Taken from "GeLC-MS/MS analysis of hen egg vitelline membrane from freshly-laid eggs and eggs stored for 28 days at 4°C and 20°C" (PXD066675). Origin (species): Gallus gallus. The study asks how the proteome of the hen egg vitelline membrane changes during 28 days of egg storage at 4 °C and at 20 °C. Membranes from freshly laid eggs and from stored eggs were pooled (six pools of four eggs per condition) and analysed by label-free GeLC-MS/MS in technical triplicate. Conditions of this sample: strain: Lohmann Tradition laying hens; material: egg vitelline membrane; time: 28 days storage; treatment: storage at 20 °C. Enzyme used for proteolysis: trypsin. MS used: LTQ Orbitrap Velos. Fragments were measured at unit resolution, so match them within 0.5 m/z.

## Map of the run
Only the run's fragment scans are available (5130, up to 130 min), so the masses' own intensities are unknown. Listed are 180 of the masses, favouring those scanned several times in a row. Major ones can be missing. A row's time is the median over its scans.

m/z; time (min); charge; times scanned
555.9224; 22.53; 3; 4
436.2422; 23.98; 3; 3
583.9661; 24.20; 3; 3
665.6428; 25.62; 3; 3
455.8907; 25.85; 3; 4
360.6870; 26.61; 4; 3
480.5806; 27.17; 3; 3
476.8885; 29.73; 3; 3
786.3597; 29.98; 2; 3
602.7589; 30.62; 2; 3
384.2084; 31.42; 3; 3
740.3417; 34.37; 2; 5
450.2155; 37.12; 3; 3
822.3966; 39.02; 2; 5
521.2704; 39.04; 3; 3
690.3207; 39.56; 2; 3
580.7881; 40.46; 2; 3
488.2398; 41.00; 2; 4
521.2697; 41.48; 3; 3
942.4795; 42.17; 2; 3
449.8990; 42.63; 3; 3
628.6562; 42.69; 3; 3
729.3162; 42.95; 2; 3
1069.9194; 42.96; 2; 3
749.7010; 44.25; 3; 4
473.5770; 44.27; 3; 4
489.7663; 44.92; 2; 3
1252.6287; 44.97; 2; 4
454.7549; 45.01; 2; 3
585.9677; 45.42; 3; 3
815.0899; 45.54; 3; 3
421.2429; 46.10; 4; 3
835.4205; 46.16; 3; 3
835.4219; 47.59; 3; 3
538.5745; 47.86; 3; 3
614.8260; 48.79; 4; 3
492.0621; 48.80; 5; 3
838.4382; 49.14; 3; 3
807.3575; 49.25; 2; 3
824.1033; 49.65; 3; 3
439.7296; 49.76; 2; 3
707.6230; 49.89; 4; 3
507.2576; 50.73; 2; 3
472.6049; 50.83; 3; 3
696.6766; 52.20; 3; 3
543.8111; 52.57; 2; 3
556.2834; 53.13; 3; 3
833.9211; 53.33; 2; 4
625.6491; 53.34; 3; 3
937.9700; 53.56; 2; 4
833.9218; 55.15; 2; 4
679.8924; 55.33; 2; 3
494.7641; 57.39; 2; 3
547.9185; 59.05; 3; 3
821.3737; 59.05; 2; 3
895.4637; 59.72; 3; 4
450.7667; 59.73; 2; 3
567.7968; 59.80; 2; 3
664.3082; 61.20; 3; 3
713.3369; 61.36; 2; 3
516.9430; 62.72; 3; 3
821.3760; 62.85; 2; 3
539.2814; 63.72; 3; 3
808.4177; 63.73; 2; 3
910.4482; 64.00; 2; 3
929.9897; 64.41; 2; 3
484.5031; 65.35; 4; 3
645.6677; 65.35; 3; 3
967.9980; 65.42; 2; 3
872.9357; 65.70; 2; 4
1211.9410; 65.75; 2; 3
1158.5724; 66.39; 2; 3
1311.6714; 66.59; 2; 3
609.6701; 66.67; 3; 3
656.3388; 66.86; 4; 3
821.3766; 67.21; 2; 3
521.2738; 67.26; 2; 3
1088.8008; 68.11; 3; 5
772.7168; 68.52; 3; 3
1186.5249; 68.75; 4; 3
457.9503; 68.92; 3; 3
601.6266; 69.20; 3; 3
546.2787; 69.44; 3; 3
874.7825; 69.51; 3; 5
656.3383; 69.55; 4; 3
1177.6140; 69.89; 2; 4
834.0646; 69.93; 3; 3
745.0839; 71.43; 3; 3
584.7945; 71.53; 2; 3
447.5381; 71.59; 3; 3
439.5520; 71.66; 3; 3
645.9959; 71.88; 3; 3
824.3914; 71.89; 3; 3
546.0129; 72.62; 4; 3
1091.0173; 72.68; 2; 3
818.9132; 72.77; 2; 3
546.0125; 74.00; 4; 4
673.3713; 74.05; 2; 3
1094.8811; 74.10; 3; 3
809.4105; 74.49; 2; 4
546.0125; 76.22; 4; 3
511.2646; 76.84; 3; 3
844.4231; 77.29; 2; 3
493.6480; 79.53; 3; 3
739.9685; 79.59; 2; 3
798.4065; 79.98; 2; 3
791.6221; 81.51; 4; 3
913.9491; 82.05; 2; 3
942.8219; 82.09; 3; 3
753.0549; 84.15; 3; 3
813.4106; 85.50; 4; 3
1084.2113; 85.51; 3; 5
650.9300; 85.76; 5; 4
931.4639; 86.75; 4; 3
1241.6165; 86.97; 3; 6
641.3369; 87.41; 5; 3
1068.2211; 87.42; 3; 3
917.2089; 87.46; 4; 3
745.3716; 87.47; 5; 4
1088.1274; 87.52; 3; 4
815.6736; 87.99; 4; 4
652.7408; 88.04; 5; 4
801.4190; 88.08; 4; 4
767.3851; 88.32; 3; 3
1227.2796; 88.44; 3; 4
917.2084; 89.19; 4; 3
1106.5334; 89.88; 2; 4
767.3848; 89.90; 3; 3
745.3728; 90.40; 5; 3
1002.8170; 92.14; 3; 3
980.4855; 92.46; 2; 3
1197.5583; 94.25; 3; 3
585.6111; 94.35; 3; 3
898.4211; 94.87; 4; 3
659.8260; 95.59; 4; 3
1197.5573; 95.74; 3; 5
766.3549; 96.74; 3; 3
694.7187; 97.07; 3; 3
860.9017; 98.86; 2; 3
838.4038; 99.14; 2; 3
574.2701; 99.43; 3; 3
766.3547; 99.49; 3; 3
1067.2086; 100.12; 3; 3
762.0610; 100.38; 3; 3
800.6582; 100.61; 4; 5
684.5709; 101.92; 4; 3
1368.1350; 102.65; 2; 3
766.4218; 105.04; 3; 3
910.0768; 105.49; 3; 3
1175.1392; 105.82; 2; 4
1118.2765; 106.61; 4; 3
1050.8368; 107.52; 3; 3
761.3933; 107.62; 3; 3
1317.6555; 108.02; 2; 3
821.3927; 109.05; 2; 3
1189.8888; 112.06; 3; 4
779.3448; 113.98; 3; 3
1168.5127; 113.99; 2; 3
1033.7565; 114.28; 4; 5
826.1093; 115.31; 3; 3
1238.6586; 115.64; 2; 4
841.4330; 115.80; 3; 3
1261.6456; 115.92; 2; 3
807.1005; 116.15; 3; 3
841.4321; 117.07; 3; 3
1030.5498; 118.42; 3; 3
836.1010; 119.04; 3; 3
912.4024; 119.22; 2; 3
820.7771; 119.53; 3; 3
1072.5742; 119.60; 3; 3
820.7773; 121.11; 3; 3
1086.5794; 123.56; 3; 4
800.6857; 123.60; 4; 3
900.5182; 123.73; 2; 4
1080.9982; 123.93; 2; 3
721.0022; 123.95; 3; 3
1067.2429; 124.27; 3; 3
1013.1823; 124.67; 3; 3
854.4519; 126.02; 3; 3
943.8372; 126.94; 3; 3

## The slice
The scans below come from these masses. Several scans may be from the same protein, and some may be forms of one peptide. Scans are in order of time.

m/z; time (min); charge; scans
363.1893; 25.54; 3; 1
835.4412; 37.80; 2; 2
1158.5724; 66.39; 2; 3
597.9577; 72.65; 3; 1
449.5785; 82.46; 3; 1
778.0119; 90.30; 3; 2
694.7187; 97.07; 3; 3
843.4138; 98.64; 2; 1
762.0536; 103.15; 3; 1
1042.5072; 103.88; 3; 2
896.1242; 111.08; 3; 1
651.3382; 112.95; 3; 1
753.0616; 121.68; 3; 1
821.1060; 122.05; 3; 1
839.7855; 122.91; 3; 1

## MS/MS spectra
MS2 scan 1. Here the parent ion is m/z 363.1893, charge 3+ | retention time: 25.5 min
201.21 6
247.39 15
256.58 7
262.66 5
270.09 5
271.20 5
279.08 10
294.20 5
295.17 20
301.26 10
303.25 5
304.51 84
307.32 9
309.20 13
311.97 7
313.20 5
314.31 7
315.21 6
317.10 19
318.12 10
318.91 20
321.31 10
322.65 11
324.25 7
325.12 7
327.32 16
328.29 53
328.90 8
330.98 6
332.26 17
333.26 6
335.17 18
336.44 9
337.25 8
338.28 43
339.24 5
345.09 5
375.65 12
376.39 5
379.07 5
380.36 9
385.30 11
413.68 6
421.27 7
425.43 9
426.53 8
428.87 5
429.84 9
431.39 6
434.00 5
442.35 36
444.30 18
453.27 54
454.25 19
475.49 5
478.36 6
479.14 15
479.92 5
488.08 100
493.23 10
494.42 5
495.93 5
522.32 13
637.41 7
Potential peptides:
  ISHSPLDYR	0.98
From: Semaphorin-3C (SEMA3C, O42236)
Matched peaks:
m/z 453.27: y3
m/z 332.26: y5²⁺
m/z 444.30: y7²⁺
m/z 488.08: y8²⁺
m/z 201.21: b2
m/z 425.43: b4
m/z 522.32: b5
m/z 338.28: y2 or b3
m/z 375.65: y6²⁺ or b7²⁺
m/z 454.25: y3 M+1

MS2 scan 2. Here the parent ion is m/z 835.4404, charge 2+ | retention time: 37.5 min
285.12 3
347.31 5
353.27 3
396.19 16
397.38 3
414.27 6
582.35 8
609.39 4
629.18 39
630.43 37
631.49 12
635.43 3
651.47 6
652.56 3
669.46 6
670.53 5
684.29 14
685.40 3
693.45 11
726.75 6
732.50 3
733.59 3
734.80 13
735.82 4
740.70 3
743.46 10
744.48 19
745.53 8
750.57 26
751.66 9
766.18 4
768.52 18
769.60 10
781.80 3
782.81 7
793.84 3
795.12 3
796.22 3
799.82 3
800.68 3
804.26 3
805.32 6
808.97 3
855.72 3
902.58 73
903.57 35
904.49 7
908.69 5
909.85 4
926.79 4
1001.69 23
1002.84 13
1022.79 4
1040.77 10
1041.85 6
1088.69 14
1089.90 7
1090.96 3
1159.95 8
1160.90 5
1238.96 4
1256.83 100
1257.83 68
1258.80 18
Potential peptides:
  ALTQPASVSANPGETVK	0.99
From: Ig-like domain-containing protein (A0A8V0ZZJ1)
Matched peaks:
m/z 347.31: y3
m/z 630.43: y6
m/z 744.48: y7
m/z 902.58: y9
m/z 1001.69: y10
m/z 1088.69: y11
m/z 1256.83: y13
m/z 629.18: y13²⁺
m/z 743.46: y15²⁺
m/z 414.27: b4
m/z 582.35: b6
m/z 669.46: b7
m/z 768.52: b8
m/z 855.72: b9
m/z 1040.77: b11
m/z 651.47: b7-H2O
m/z 750.57: b8-H2O
m/z 908.69: b10-H2O
m/z 1022.79: b11-H2O
m/z 631.49: y6 M+1
m/z 745.53: y7 M+1
m/z 751.66: b8-H2O M+1
m/z 769.60: b8 M+1
m/z 903.57: y9 M+1
m/z 1002.84: y10 M+1
m/z 1041.85: b11 M+1
m/z 1257.83: y13 M+1

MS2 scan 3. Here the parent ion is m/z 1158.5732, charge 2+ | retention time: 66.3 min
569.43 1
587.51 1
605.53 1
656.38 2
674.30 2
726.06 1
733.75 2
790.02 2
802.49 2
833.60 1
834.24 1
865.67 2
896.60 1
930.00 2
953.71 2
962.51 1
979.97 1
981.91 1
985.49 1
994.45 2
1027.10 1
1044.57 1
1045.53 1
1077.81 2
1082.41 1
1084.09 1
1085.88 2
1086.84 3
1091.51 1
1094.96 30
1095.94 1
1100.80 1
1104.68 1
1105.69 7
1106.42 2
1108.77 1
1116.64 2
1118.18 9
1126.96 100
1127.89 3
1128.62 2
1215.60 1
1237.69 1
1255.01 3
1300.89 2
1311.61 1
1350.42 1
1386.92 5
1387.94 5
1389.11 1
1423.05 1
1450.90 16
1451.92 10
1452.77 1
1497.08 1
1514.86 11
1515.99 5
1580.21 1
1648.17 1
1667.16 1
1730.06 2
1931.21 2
Potential peptides:
  VTEQESKPVQM[Oxidation]M[Oxidation]YQIGLFR	0.98
From: Ovalbumin (SERPINB14, P01012)
Matched peaks:
m/z 1514.86: y12
m/z 1730.06: y14
m/z 930.00: y15²⁺
m/z 1126.96: b10
m/z 1300.89: y10-H2O
m/z 1127.89: b10 M+1
m/z 1515.99: y12 M+1

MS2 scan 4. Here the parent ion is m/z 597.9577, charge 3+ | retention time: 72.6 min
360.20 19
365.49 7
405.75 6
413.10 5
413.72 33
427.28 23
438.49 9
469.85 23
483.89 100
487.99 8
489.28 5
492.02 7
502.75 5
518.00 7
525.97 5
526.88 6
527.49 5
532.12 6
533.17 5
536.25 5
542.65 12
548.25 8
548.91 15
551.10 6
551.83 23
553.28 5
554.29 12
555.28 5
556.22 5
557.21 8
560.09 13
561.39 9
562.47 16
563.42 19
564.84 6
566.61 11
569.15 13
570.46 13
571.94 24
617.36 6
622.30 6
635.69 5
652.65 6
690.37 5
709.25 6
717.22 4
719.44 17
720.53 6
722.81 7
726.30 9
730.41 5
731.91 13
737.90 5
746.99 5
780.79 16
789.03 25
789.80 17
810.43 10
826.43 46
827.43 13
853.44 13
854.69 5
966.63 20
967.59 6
Potential peptides:
  IRPC[Carbamidomethyl]YYLP[Oxidation]C[Carbamidomethyl]FATSK	0.35
  none of these	0.65
From: Metalloproteinase inhibitor 3 (TIMP3, P26652), if the peptide is right
Matched peaks:
m/z 553.28: y5
m/z 826.43: y7
m/z 413.72: y7²⁺
m/z 551.83: y9²⁺
m/z 690.37: b5
m/z 853.44: b6
m/z 427.28: b6²⁺
m/z 966.63: b7
m/z 483.89: b7²⁺
m/z 827.43: y7 M+1
m/z 967.59: b7 M+1

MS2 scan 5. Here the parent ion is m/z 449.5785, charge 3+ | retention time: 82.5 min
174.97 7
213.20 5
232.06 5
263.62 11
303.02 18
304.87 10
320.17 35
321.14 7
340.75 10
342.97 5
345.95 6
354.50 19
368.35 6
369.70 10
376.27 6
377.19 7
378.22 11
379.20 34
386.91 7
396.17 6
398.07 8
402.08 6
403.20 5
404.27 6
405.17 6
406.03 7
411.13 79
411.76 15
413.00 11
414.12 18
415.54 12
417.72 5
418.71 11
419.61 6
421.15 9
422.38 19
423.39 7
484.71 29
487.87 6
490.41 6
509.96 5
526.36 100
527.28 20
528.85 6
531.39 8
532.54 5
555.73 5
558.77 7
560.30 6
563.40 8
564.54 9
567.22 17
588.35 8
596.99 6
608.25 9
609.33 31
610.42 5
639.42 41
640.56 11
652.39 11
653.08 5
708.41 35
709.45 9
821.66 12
Potential peptides:
  HIATDAVLFFGR	0.99
From: Ovalbumin (SERPINB14, P01012) (or a close relative)
Matched peaks:
m/z 379.20: y3
m/z 526.36: y4
m/z 639.42: y5
m/z 320.17: y5²⁺
m/z 369.70: y6²⁺
m/z 609.33: b6
m/z 708.41: b7
m/z 411.13: b8²⁺
m/z 484.71: b9²⁺
m/z 527.28: y4 M+1
m/z 610.42: b6 M+1
m/z 640.56: y5 M+1
m/z 709.45: b7 M+1

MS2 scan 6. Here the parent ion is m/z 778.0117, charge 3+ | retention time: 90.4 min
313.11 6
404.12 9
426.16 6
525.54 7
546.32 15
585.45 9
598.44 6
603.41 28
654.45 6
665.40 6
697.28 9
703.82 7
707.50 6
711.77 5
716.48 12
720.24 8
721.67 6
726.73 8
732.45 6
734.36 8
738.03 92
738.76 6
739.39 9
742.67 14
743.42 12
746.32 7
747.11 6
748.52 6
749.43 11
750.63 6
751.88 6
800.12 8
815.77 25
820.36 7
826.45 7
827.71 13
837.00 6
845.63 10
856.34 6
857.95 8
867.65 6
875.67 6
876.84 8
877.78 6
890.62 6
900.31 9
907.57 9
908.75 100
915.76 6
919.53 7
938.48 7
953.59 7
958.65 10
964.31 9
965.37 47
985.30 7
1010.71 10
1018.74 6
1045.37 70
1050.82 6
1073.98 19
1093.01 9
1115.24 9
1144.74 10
Potential peptides:
  NEC[Carbamidomethyl]IWTDMLSNFGHSGHQAK	0.90
From: Metalloproteinase inhibitor 3 (TIMP3, P26652)
Matched peaks:
m/z 585.45: y11²⁺
m/z 707.50: y13²⁺
m/z 815.77: y15²⁺
m/z 908.75: y16²⁺
m/z 965.37: y17²⁺
m/z 1045.37: y18²⁺
m/z 697.28: y18³⁺
m/z 404.12: b3
m/z 919.53: b7
m/z 746.32: y7-H2O

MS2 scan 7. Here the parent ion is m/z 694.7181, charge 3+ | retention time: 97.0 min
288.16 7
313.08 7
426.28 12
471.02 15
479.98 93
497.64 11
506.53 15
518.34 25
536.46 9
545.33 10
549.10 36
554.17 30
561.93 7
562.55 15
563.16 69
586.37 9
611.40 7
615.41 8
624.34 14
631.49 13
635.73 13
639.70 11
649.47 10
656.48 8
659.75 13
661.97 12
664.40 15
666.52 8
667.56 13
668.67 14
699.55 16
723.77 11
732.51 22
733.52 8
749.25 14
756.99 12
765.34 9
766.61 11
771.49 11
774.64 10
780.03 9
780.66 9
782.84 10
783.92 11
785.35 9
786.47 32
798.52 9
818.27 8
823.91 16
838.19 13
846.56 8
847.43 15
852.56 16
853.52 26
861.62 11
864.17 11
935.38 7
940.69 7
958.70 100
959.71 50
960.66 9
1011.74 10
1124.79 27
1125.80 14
Potential peptides:
  GKGLTEIPTNLPETITEIR	0.99
From: Slit homolog 2 protein (SLIT2, A0A8V0Y6V4)
Matched peaks:
m/z 518.34: y4
m/z 631.49: y5
m/z 732.51: y6
m/z 861.62: y7
m/z 958.70: y8
m/z 479.98: y8²⁺
m/z 536.46: y9²⁺
m/z 749.25: y13²⁺
m/z 864.17: y15²⁺
m/z 586.37: b6
m/z 699.55: b7
m/z 1011.74: b10
m/z 506.53: b10²⁺
m/z 1124.79: b11
m/z 563.16: b11²⁺
m/z 611.40: b12²⁺
m/z 554.17: b11-H2O²⁺
m/z 733.52: y6 M+1
m/z 959.71: y8 M+1
m/z 1125.80: b11 M+1

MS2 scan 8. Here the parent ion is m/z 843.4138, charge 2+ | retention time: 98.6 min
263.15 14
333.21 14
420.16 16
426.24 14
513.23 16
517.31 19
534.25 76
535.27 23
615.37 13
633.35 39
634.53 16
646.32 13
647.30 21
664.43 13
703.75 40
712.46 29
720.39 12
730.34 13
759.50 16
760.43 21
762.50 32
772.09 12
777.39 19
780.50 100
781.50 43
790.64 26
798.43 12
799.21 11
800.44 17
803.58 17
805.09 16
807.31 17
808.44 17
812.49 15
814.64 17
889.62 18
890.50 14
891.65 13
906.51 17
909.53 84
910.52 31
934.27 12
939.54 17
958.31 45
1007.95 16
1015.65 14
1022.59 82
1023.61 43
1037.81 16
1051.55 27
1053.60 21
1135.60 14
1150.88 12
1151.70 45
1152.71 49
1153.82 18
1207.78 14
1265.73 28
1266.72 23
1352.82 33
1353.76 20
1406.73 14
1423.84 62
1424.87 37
Potential peptides:
  YVASNELEFVNSWK	0.99
From: Mucin-6 (MUC6, F1NBL0)
Matched peaks:
m/z 333.21: y2
m/z 534.25: y4
m/z 633.35: y5
m/z 780.50: y6
m/z 909.53: y7
m/z 1022.59: y8
m/z 1151.70: y9
m/z 1265.73: y10
m/z 1352.82: y11
m/z 1423.84: y12
m/z 712.46: y12²⁺
m/z 263.15: b2
m/z 664.43: b6
m/z 777.39: b7
m/z 906.51: b8
m/z 1053.60: b9
m/z 1152.71: b10
m/z 1406.73: y12-NH3
m/z 646.32: b6-H2O
m/z 647.30: b6-NH3
m/z 759.50: b7-H2O
m/z 760.43: b7-NH3
m/z 1135.60: b10-NH3
m/z 517.31: b5-H2O or y4-NH3
m/z 634.53: y5 M+1
m/z 781.50: y6 M+1
m/z 910.52: y7 M+1
m/z 1023.61: y8 M+1
m/z 1153.82: b10 M+1
m/z 1424.87: y12 M+1

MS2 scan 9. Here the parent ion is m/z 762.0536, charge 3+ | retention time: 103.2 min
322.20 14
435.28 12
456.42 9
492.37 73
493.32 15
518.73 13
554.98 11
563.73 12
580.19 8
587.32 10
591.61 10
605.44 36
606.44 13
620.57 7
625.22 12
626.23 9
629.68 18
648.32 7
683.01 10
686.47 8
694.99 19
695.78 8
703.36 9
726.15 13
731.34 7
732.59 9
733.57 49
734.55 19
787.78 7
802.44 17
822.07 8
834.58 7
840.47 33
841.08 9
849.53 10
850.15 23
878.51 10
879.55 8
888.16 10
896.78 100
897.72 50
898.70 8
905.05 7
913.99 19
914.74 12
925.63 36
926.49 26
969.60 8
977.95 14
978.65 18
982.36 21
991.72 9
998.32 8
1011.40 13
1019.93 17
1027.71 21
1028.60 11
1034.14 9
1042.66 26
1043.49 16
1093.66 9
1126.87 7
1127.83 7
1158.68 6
Potential peptides:
  VTEQESKPVQMMYQIGLFR	0.99
From: Ovalbumin (SERPINB14, P01012)
Matched peaks:
m/z 322.20: y2
m/z 435.28: y3
m/z 492.37: y4
m/z 605.44: y5
m/z 733.57: y6
m/z 1027.71: y8
m/z 1158.68: y9
m/z 580.19: y9²⁺
m/z 849.53: y14²⁺
m/z 913.99: y15²⁺
m/z 977.95: y16²⁺
m/z 1042.66: y17²⁺
m/z 587.32: b5
m/z 802.44: b7
m/z 1126.87: b10
m/z 563.73: b10²⁺
m/z 629.68: b11²⁺
m/z 694.99: b12²⁺
m/z 840.47: b14²⁺
m/z 925.63: b16²⁺
m/z 982.36: b17²⁺
m/z 878.51: y7-H2O
m/z 905.05: y15-H2O²⁺
m/z 554.98: b10-H2O²⁺
m/z 620.57: b11-H2O²⁺
m/z 888.16: b15-H2O²⁺
m/z 896.78: y7 or b15²⁺
m/z 493.32: y4 M+1
m/z 606.44: y5 M+1
m/z 734.55: y6 M+1
m/z 1028.60: y8 M+1

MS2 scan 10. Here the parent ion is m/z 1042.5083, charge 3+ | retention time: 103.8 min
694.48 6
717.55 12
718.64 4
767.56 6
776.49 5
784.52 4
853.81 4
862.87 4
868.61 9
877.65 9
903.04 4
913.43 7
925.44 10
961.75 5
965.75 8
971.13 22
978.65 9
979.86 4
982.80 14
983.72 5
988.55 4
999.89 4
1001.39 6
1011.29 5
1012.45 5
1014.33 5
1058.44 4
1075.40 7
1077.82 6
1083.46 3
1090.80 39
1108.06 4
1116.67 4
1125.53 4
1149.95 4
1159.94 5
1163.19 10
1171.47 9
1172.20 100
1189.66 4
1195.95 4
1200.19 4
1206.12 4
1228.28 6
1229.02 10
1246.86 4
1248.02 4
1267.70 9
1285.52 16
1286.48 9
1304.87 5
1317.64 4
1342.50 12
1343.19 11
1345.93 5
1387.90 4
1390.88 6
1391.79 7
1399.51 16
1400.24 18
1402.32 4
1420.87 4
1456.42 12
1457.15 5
Potential peptides:
  SQLNNNIYSQDINAYNDAEKIGVELSGR	0.90
From: Apolipoprotein B (APOB, A0A8V0XV56)
Matched peaks:
m/z 717.55: y7
m/z 868.61: y16²⁺
m/z 925.44: y17²⁺
m/z 982.80: y18²⁺
m/z 1171.47: y21²⁺
m/z 1228.28: y22²⁺
m/z 1285.52: y23²⁺
m/z 1342.50: y24²⁺
m/z 1399.51: y25²⁺
m/z 971.13: y26³⁺
m/z 784.52: b7
m/z 718.64: y7 M+1

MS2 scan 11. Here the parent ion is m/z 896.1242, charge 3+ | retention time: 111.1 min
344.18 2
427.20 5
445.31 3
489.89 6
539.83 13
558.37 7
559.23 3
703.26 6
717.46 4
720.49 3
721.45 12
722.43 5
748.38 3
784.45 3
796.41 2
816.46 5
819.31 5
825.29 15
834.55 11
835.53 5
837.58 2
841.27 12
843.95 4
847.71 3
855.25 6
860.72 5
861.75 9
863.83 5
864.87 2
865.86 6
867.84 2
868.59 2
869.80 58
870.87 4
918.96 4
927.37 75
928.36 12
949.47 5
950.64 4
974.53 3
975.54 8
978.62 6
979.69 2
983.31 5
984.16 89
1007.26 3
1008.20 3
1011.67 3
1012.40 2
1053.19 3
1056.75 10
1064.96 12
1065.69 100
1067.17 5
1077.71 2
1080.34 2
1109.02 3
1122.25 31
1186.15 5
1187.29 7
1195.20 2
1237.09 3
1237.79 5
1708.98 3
Potential peptides:
  DVTELYLDGNQFTLVPKELSNYK	0.90
From: Slit homolog 2 protein (SLIT2, A0A8V0Y6V4)
Matched peaks:
m/z 978.62: y8
m/z 489.89: y8²⁺
m/z 1077.71: y9
m/z 841.27: y14²⁺
m/z 869.80: y15²⁺
m/z 927.37: y16²⁺
m/z 1064.96: y18²⁺
m/z 1186.15: y20²⁺
m/z 445.31: b4
m/z 558.37: b5
m/z 721.45: b6
m/z 834.55: b7
m/z 949.47: b8
m/z 1708.98: b15
m/z 855.25: b15²⁺
m/z 427.20: b4-H2O
m/z 816.46: b7-H2O
m/z 559.23: b5 M+1
m/z 722.43: b6 M+1
m/z 835.53: b7 M+1
m/z 950.64: b8 M+1
m/z 979.69: y8 M+1

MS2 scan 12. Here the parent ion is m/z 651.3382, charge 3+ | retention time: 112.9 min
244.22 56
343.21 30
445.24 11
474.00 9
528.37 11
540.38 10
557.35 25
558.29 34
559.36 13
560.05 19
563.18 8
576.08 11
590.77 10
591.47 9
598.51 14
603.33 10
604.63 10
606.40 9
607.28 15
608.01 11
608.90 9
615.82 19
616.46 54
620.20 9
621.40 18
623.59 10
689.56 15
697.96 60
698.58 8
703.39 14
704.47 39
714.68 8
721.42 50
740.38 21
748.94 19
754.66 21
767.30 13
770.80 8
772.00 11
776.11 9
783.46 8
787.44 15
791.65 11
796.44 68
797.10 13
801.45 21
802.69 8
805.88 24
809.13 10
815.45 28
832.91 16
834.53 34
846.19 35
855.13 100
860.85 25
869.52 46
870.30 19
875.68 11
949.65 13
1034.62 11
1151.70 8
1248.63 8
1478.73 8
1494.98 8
Relative to scan 11, this peptide measures about 734.36 Da lighter. Recurring here: that scan's b4, b5, b6, b7 and b15²⁺. Shifted by that mass, divided by the ion's charge: that scan's y8 to 244.22 (y2 here), y9 to 343.21 (y3 here), y14²⁺ to 474.00 (y8²⁺ here), y16²⁺ to 560.05 (y10²⁺ here), y18²⁺ to 697.96 (y12²⁺ here).
Potential peptides:
  DVTELYLDGNQFTLVPK	0.99
From: Slit homolog 2 protein (SLIT2, A0A8V0Y6V4)
Matched peaks:
m/z 244.22: y2
m/z 343.21: y3
m/z 557.35: y5
m/z 704.47: y6
m/z 474.00: y8²⁺
m/z 560.05: y10²⁺
m/z 616.46: y11²⁺
m/z 697.96: y12²⁺
m/z 754.66: y13²⁺
m/z 869.52: y15²⁺
m/z 445.24: b4
m/z 558.29: b5
m/z 721.42: b6
m/z 834.53: b7
m/z 1248.63: b11
m/z 698.58: b12²⁺
m/z 748.94: b13²⁺
m/z 855.13: b15²⁺
m/z 703.39: b6-H2O
m/z 615.82: b11-H2O²⁺
m/z 1478.73: b13-H2O
m/z 796.44: b14-H2O²⁺
m/z 846.19: b15-H2O²⁺
m/z 540.38: y5-NH3 or b5-H2O
m/z 689.56: b12-H2O²⁺ or y12-NH3²⁺
m/z 559.36: b5 M+1

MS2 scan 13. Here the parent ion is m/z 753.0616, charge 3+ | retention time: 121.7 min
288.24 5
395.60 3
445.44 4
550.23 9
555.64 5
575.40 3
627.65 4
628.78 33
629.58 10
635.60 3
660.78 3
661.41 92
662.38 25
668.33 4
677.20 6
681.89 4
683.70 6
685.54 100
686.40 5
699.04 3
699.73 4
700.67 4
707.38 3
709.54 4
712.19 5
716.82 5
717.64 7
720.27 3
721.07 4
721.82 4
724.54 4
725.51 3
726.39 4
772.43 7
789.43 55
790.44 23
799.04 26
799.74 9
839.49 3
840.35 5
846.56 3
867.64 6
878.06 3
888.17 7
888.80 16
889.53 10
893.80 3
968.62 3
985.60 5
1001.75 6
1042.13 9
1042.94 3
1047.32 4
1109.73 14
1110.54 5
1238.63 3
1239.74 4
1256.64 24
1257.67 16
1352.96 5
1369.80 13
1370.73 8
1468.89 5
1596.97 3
Potential peptides:
  ITGTVNNDFFFLVQPFEIR	0.99
From: Apolipoprotein B (APOB, A0A8V0XV56)
Matched peaks:
m/z 288.24: y2
m/z 661.41: y5
m/z 789.43: y6
m/z 888.80: y7
m/z 1001.75: y8
m/z 893.80: y14²⁺
m/z 1109.73: b10
m/z 555.64: b10²⁺
m/z 1256.64: b11
m/z 628.78: b11²⁺
m/z 1369.80: b12
m/z 685.54: b12²⁺
m/z 1468.89: b13
m/z 1596.97: b14
m/z 799.04: b14²⁺
m/z 1042.13: b18²⁺
m/z 772.43: y6-NH3
m/z 1238.63: b11-H2O
m/z 662.38: y5 M+1
m/z 790.44: y6 M+1
m/z 1110.54: b10 M+1
m/z 1257.67: b11 M+1
m/z 1370.73: b12 M+1

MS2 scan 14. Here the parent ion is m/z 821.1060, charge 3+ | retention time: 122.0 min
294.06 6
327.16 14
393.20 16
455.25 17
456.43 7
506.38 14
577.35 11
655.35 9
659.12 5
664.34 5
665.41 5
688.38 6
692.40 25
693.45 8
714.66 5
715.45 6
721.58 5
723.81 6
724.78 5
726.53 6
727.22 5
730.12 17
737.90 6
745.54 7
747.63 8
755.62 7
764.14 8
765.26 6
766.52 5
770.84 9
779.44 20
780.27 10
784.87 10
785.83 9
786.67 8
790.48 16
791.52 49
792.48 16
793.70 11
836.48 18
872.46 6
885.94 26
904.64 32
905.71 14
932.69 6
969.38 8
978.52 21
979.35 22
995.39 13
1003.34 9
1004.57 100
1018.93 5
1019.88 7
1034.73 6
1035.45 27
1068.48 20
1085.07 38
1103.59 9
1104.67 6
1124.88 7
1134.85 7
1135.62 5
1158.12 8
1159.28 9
Potential peptides:
  DVLQPSSVDSQTAMVLVNAIVFK	0.90
From: Ovalbumin (SERPINB14, P01012) (or a close relative)
Matched peaks:
m/z 294.06: y2
m/z 393.20: y3
m/z 506.38: y4
m/z 577.35: y5
m/z 790.48: y7
m/z 1003.34: y19²⁺
m/z 727.22: b7
m/z 836.48: b16²⁺
m/z 885.94: b17²⁺
m/z 978.52: b19²⁺
m/z 1035.45: b20²⁺
m/z 1158.12: b22²⁺
m/z 770.84: b15-H2O²⁺

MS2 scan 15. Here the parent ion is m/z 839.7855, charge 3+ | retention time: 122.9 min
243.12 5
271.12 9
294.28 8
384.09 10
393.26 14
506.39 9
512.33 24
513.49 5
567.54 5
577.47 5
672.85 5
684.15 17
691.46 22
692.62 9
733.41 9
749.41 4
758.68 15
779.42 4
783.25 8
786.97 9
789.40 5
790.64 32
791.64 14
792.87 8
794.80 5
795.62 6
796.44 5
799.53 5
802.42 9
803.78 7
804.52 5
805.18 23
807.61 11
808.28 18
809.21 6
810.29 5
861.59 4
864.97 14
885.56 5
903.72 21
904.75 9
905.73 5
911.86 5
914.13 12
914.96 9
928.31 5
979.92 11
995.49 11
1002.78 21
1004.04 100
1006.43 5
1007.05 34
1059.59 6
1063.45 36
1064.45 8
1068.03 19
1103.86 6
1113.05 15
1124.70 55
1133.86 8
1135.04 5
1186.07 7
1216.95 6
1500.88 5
Potential peptides:
  [Carbamidomethyl]-NVLQPSSVDSQTAMVLVNAIVFK	0.70
  none of these	0.30
From: Ovalbumin (SERPINB14, P01012), if the peptide is right
Matched peaks:
m/z 294.28: y2
m/z 393.26: y3
m/z 506.39: y4
m/z 577.47: y5
m/z 691.46: y6
m/z 790.64: y7
m/z 903.72: y8
m/z 1002.78: y9
m/z 1133.86: y10
m/z 567.54: y10²⁺
m/z 911.86: y17²⁺
m/z 1068.03: y20²⁺
m/z 271.12: b2
m/z 384.09: b3
m/z 512.33: b4
m/z 783.25: b7
m/z 758.68: b14²⁺
m/z 808.28: b15²⁺
m/z 914.13: b17²⁺
m/z 1063.45: b20²⁺
m/z 1113.05: b21²⁺
m/z 1186.07: b22²⁺
m/z 885.56: y8-H2O
m/z 684.15: b13-H2O²⁺
m/z 749.41: b14-H2O²⁺
m/z 1103.86: b21-H2O²⁺
m/z 243.12: a2
m/z 513.49: b4 M+1
m/z 692.62: y6 M+1
m/z 791.64: y7 M+1
m/z 904.75: y8 M+1
m/z 1135.04: y10 M+1

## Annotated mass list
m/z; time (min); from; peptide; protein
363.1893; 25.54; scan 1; ISHSPLDYR; SEMA3C
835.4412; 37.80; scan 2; ALTQPASVSANPGETVK; Ig-like domain-containing protein (A0A8V0ZZJ1)
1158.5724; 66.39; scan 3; VTEQESKPVQM[Oxidation]M[Oxidation]YQIGLFR; SERPINB14
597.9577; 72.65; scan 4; IRPC[Carbamidomethyl]YYLP[Oxidation]C[Carbamidomethyl]FATSK (only a guess); TIMP3, if the peptide is right
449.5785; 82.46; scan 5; HIATDAVLFFGR; SERPINB14 (or a close relative)
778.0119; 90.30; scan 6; NEC[Carbamidomethyl]IWTDMLSNFGHSGHQAK; TIMP3
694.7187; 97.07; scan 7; GKGLTEIPTNLPETITEIR; SLIT2
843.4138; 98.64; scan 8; YVASNELEFVNSWK; MUC6
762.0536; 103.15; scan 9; VTEQESKPVQMMYQIGLFR; SERPINB14
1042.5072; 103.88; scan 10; SQLNNNIYSQDINAYNDAEKIGVELSGR; APOB
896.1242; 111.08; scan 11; DVTELYLDGNQFTLVPKELSNYK; SLIT2
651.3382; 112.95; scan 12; DVTELYLDGNQFTLVPK; SLIT2
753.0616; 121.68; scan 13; ITGTVNNDFFFLVQPFEIR; APOB
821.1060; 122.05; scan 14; DVLQPSSVDSQTAMVLVNAIVFK; SERPINB14 (or a close relative)
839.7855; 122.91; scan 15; [Carbamidomethyl]-NVLQPSSVDSQTAMVLVNAIVFK (uncertain); SERPINB14, if the peptide is right

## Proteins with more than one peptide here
- Scans 3, 5, 9 and 14: 3 peptides of Ovalbumin (SERPINB14, P01012). These scans cover residues 160-182, 201-219 and 371-382 of its 386 residues. 2 of the peptides could also come from a close relative. Scan 15 may belong here too.
- Scans 7, 11 and 12: 3 peptides of Slit homolog 2 protein (SLIT2, A0A8V0Y6V4). These scans cover residues 291-309 and 750-772 of its 1533 residues.
- Scans 10 and 13: 2 peptides of Apolipoprotein B (APOB, A0A8V0XV56). These scans cover residues 1977-2004 and 3020-3038 of its 4631 residues.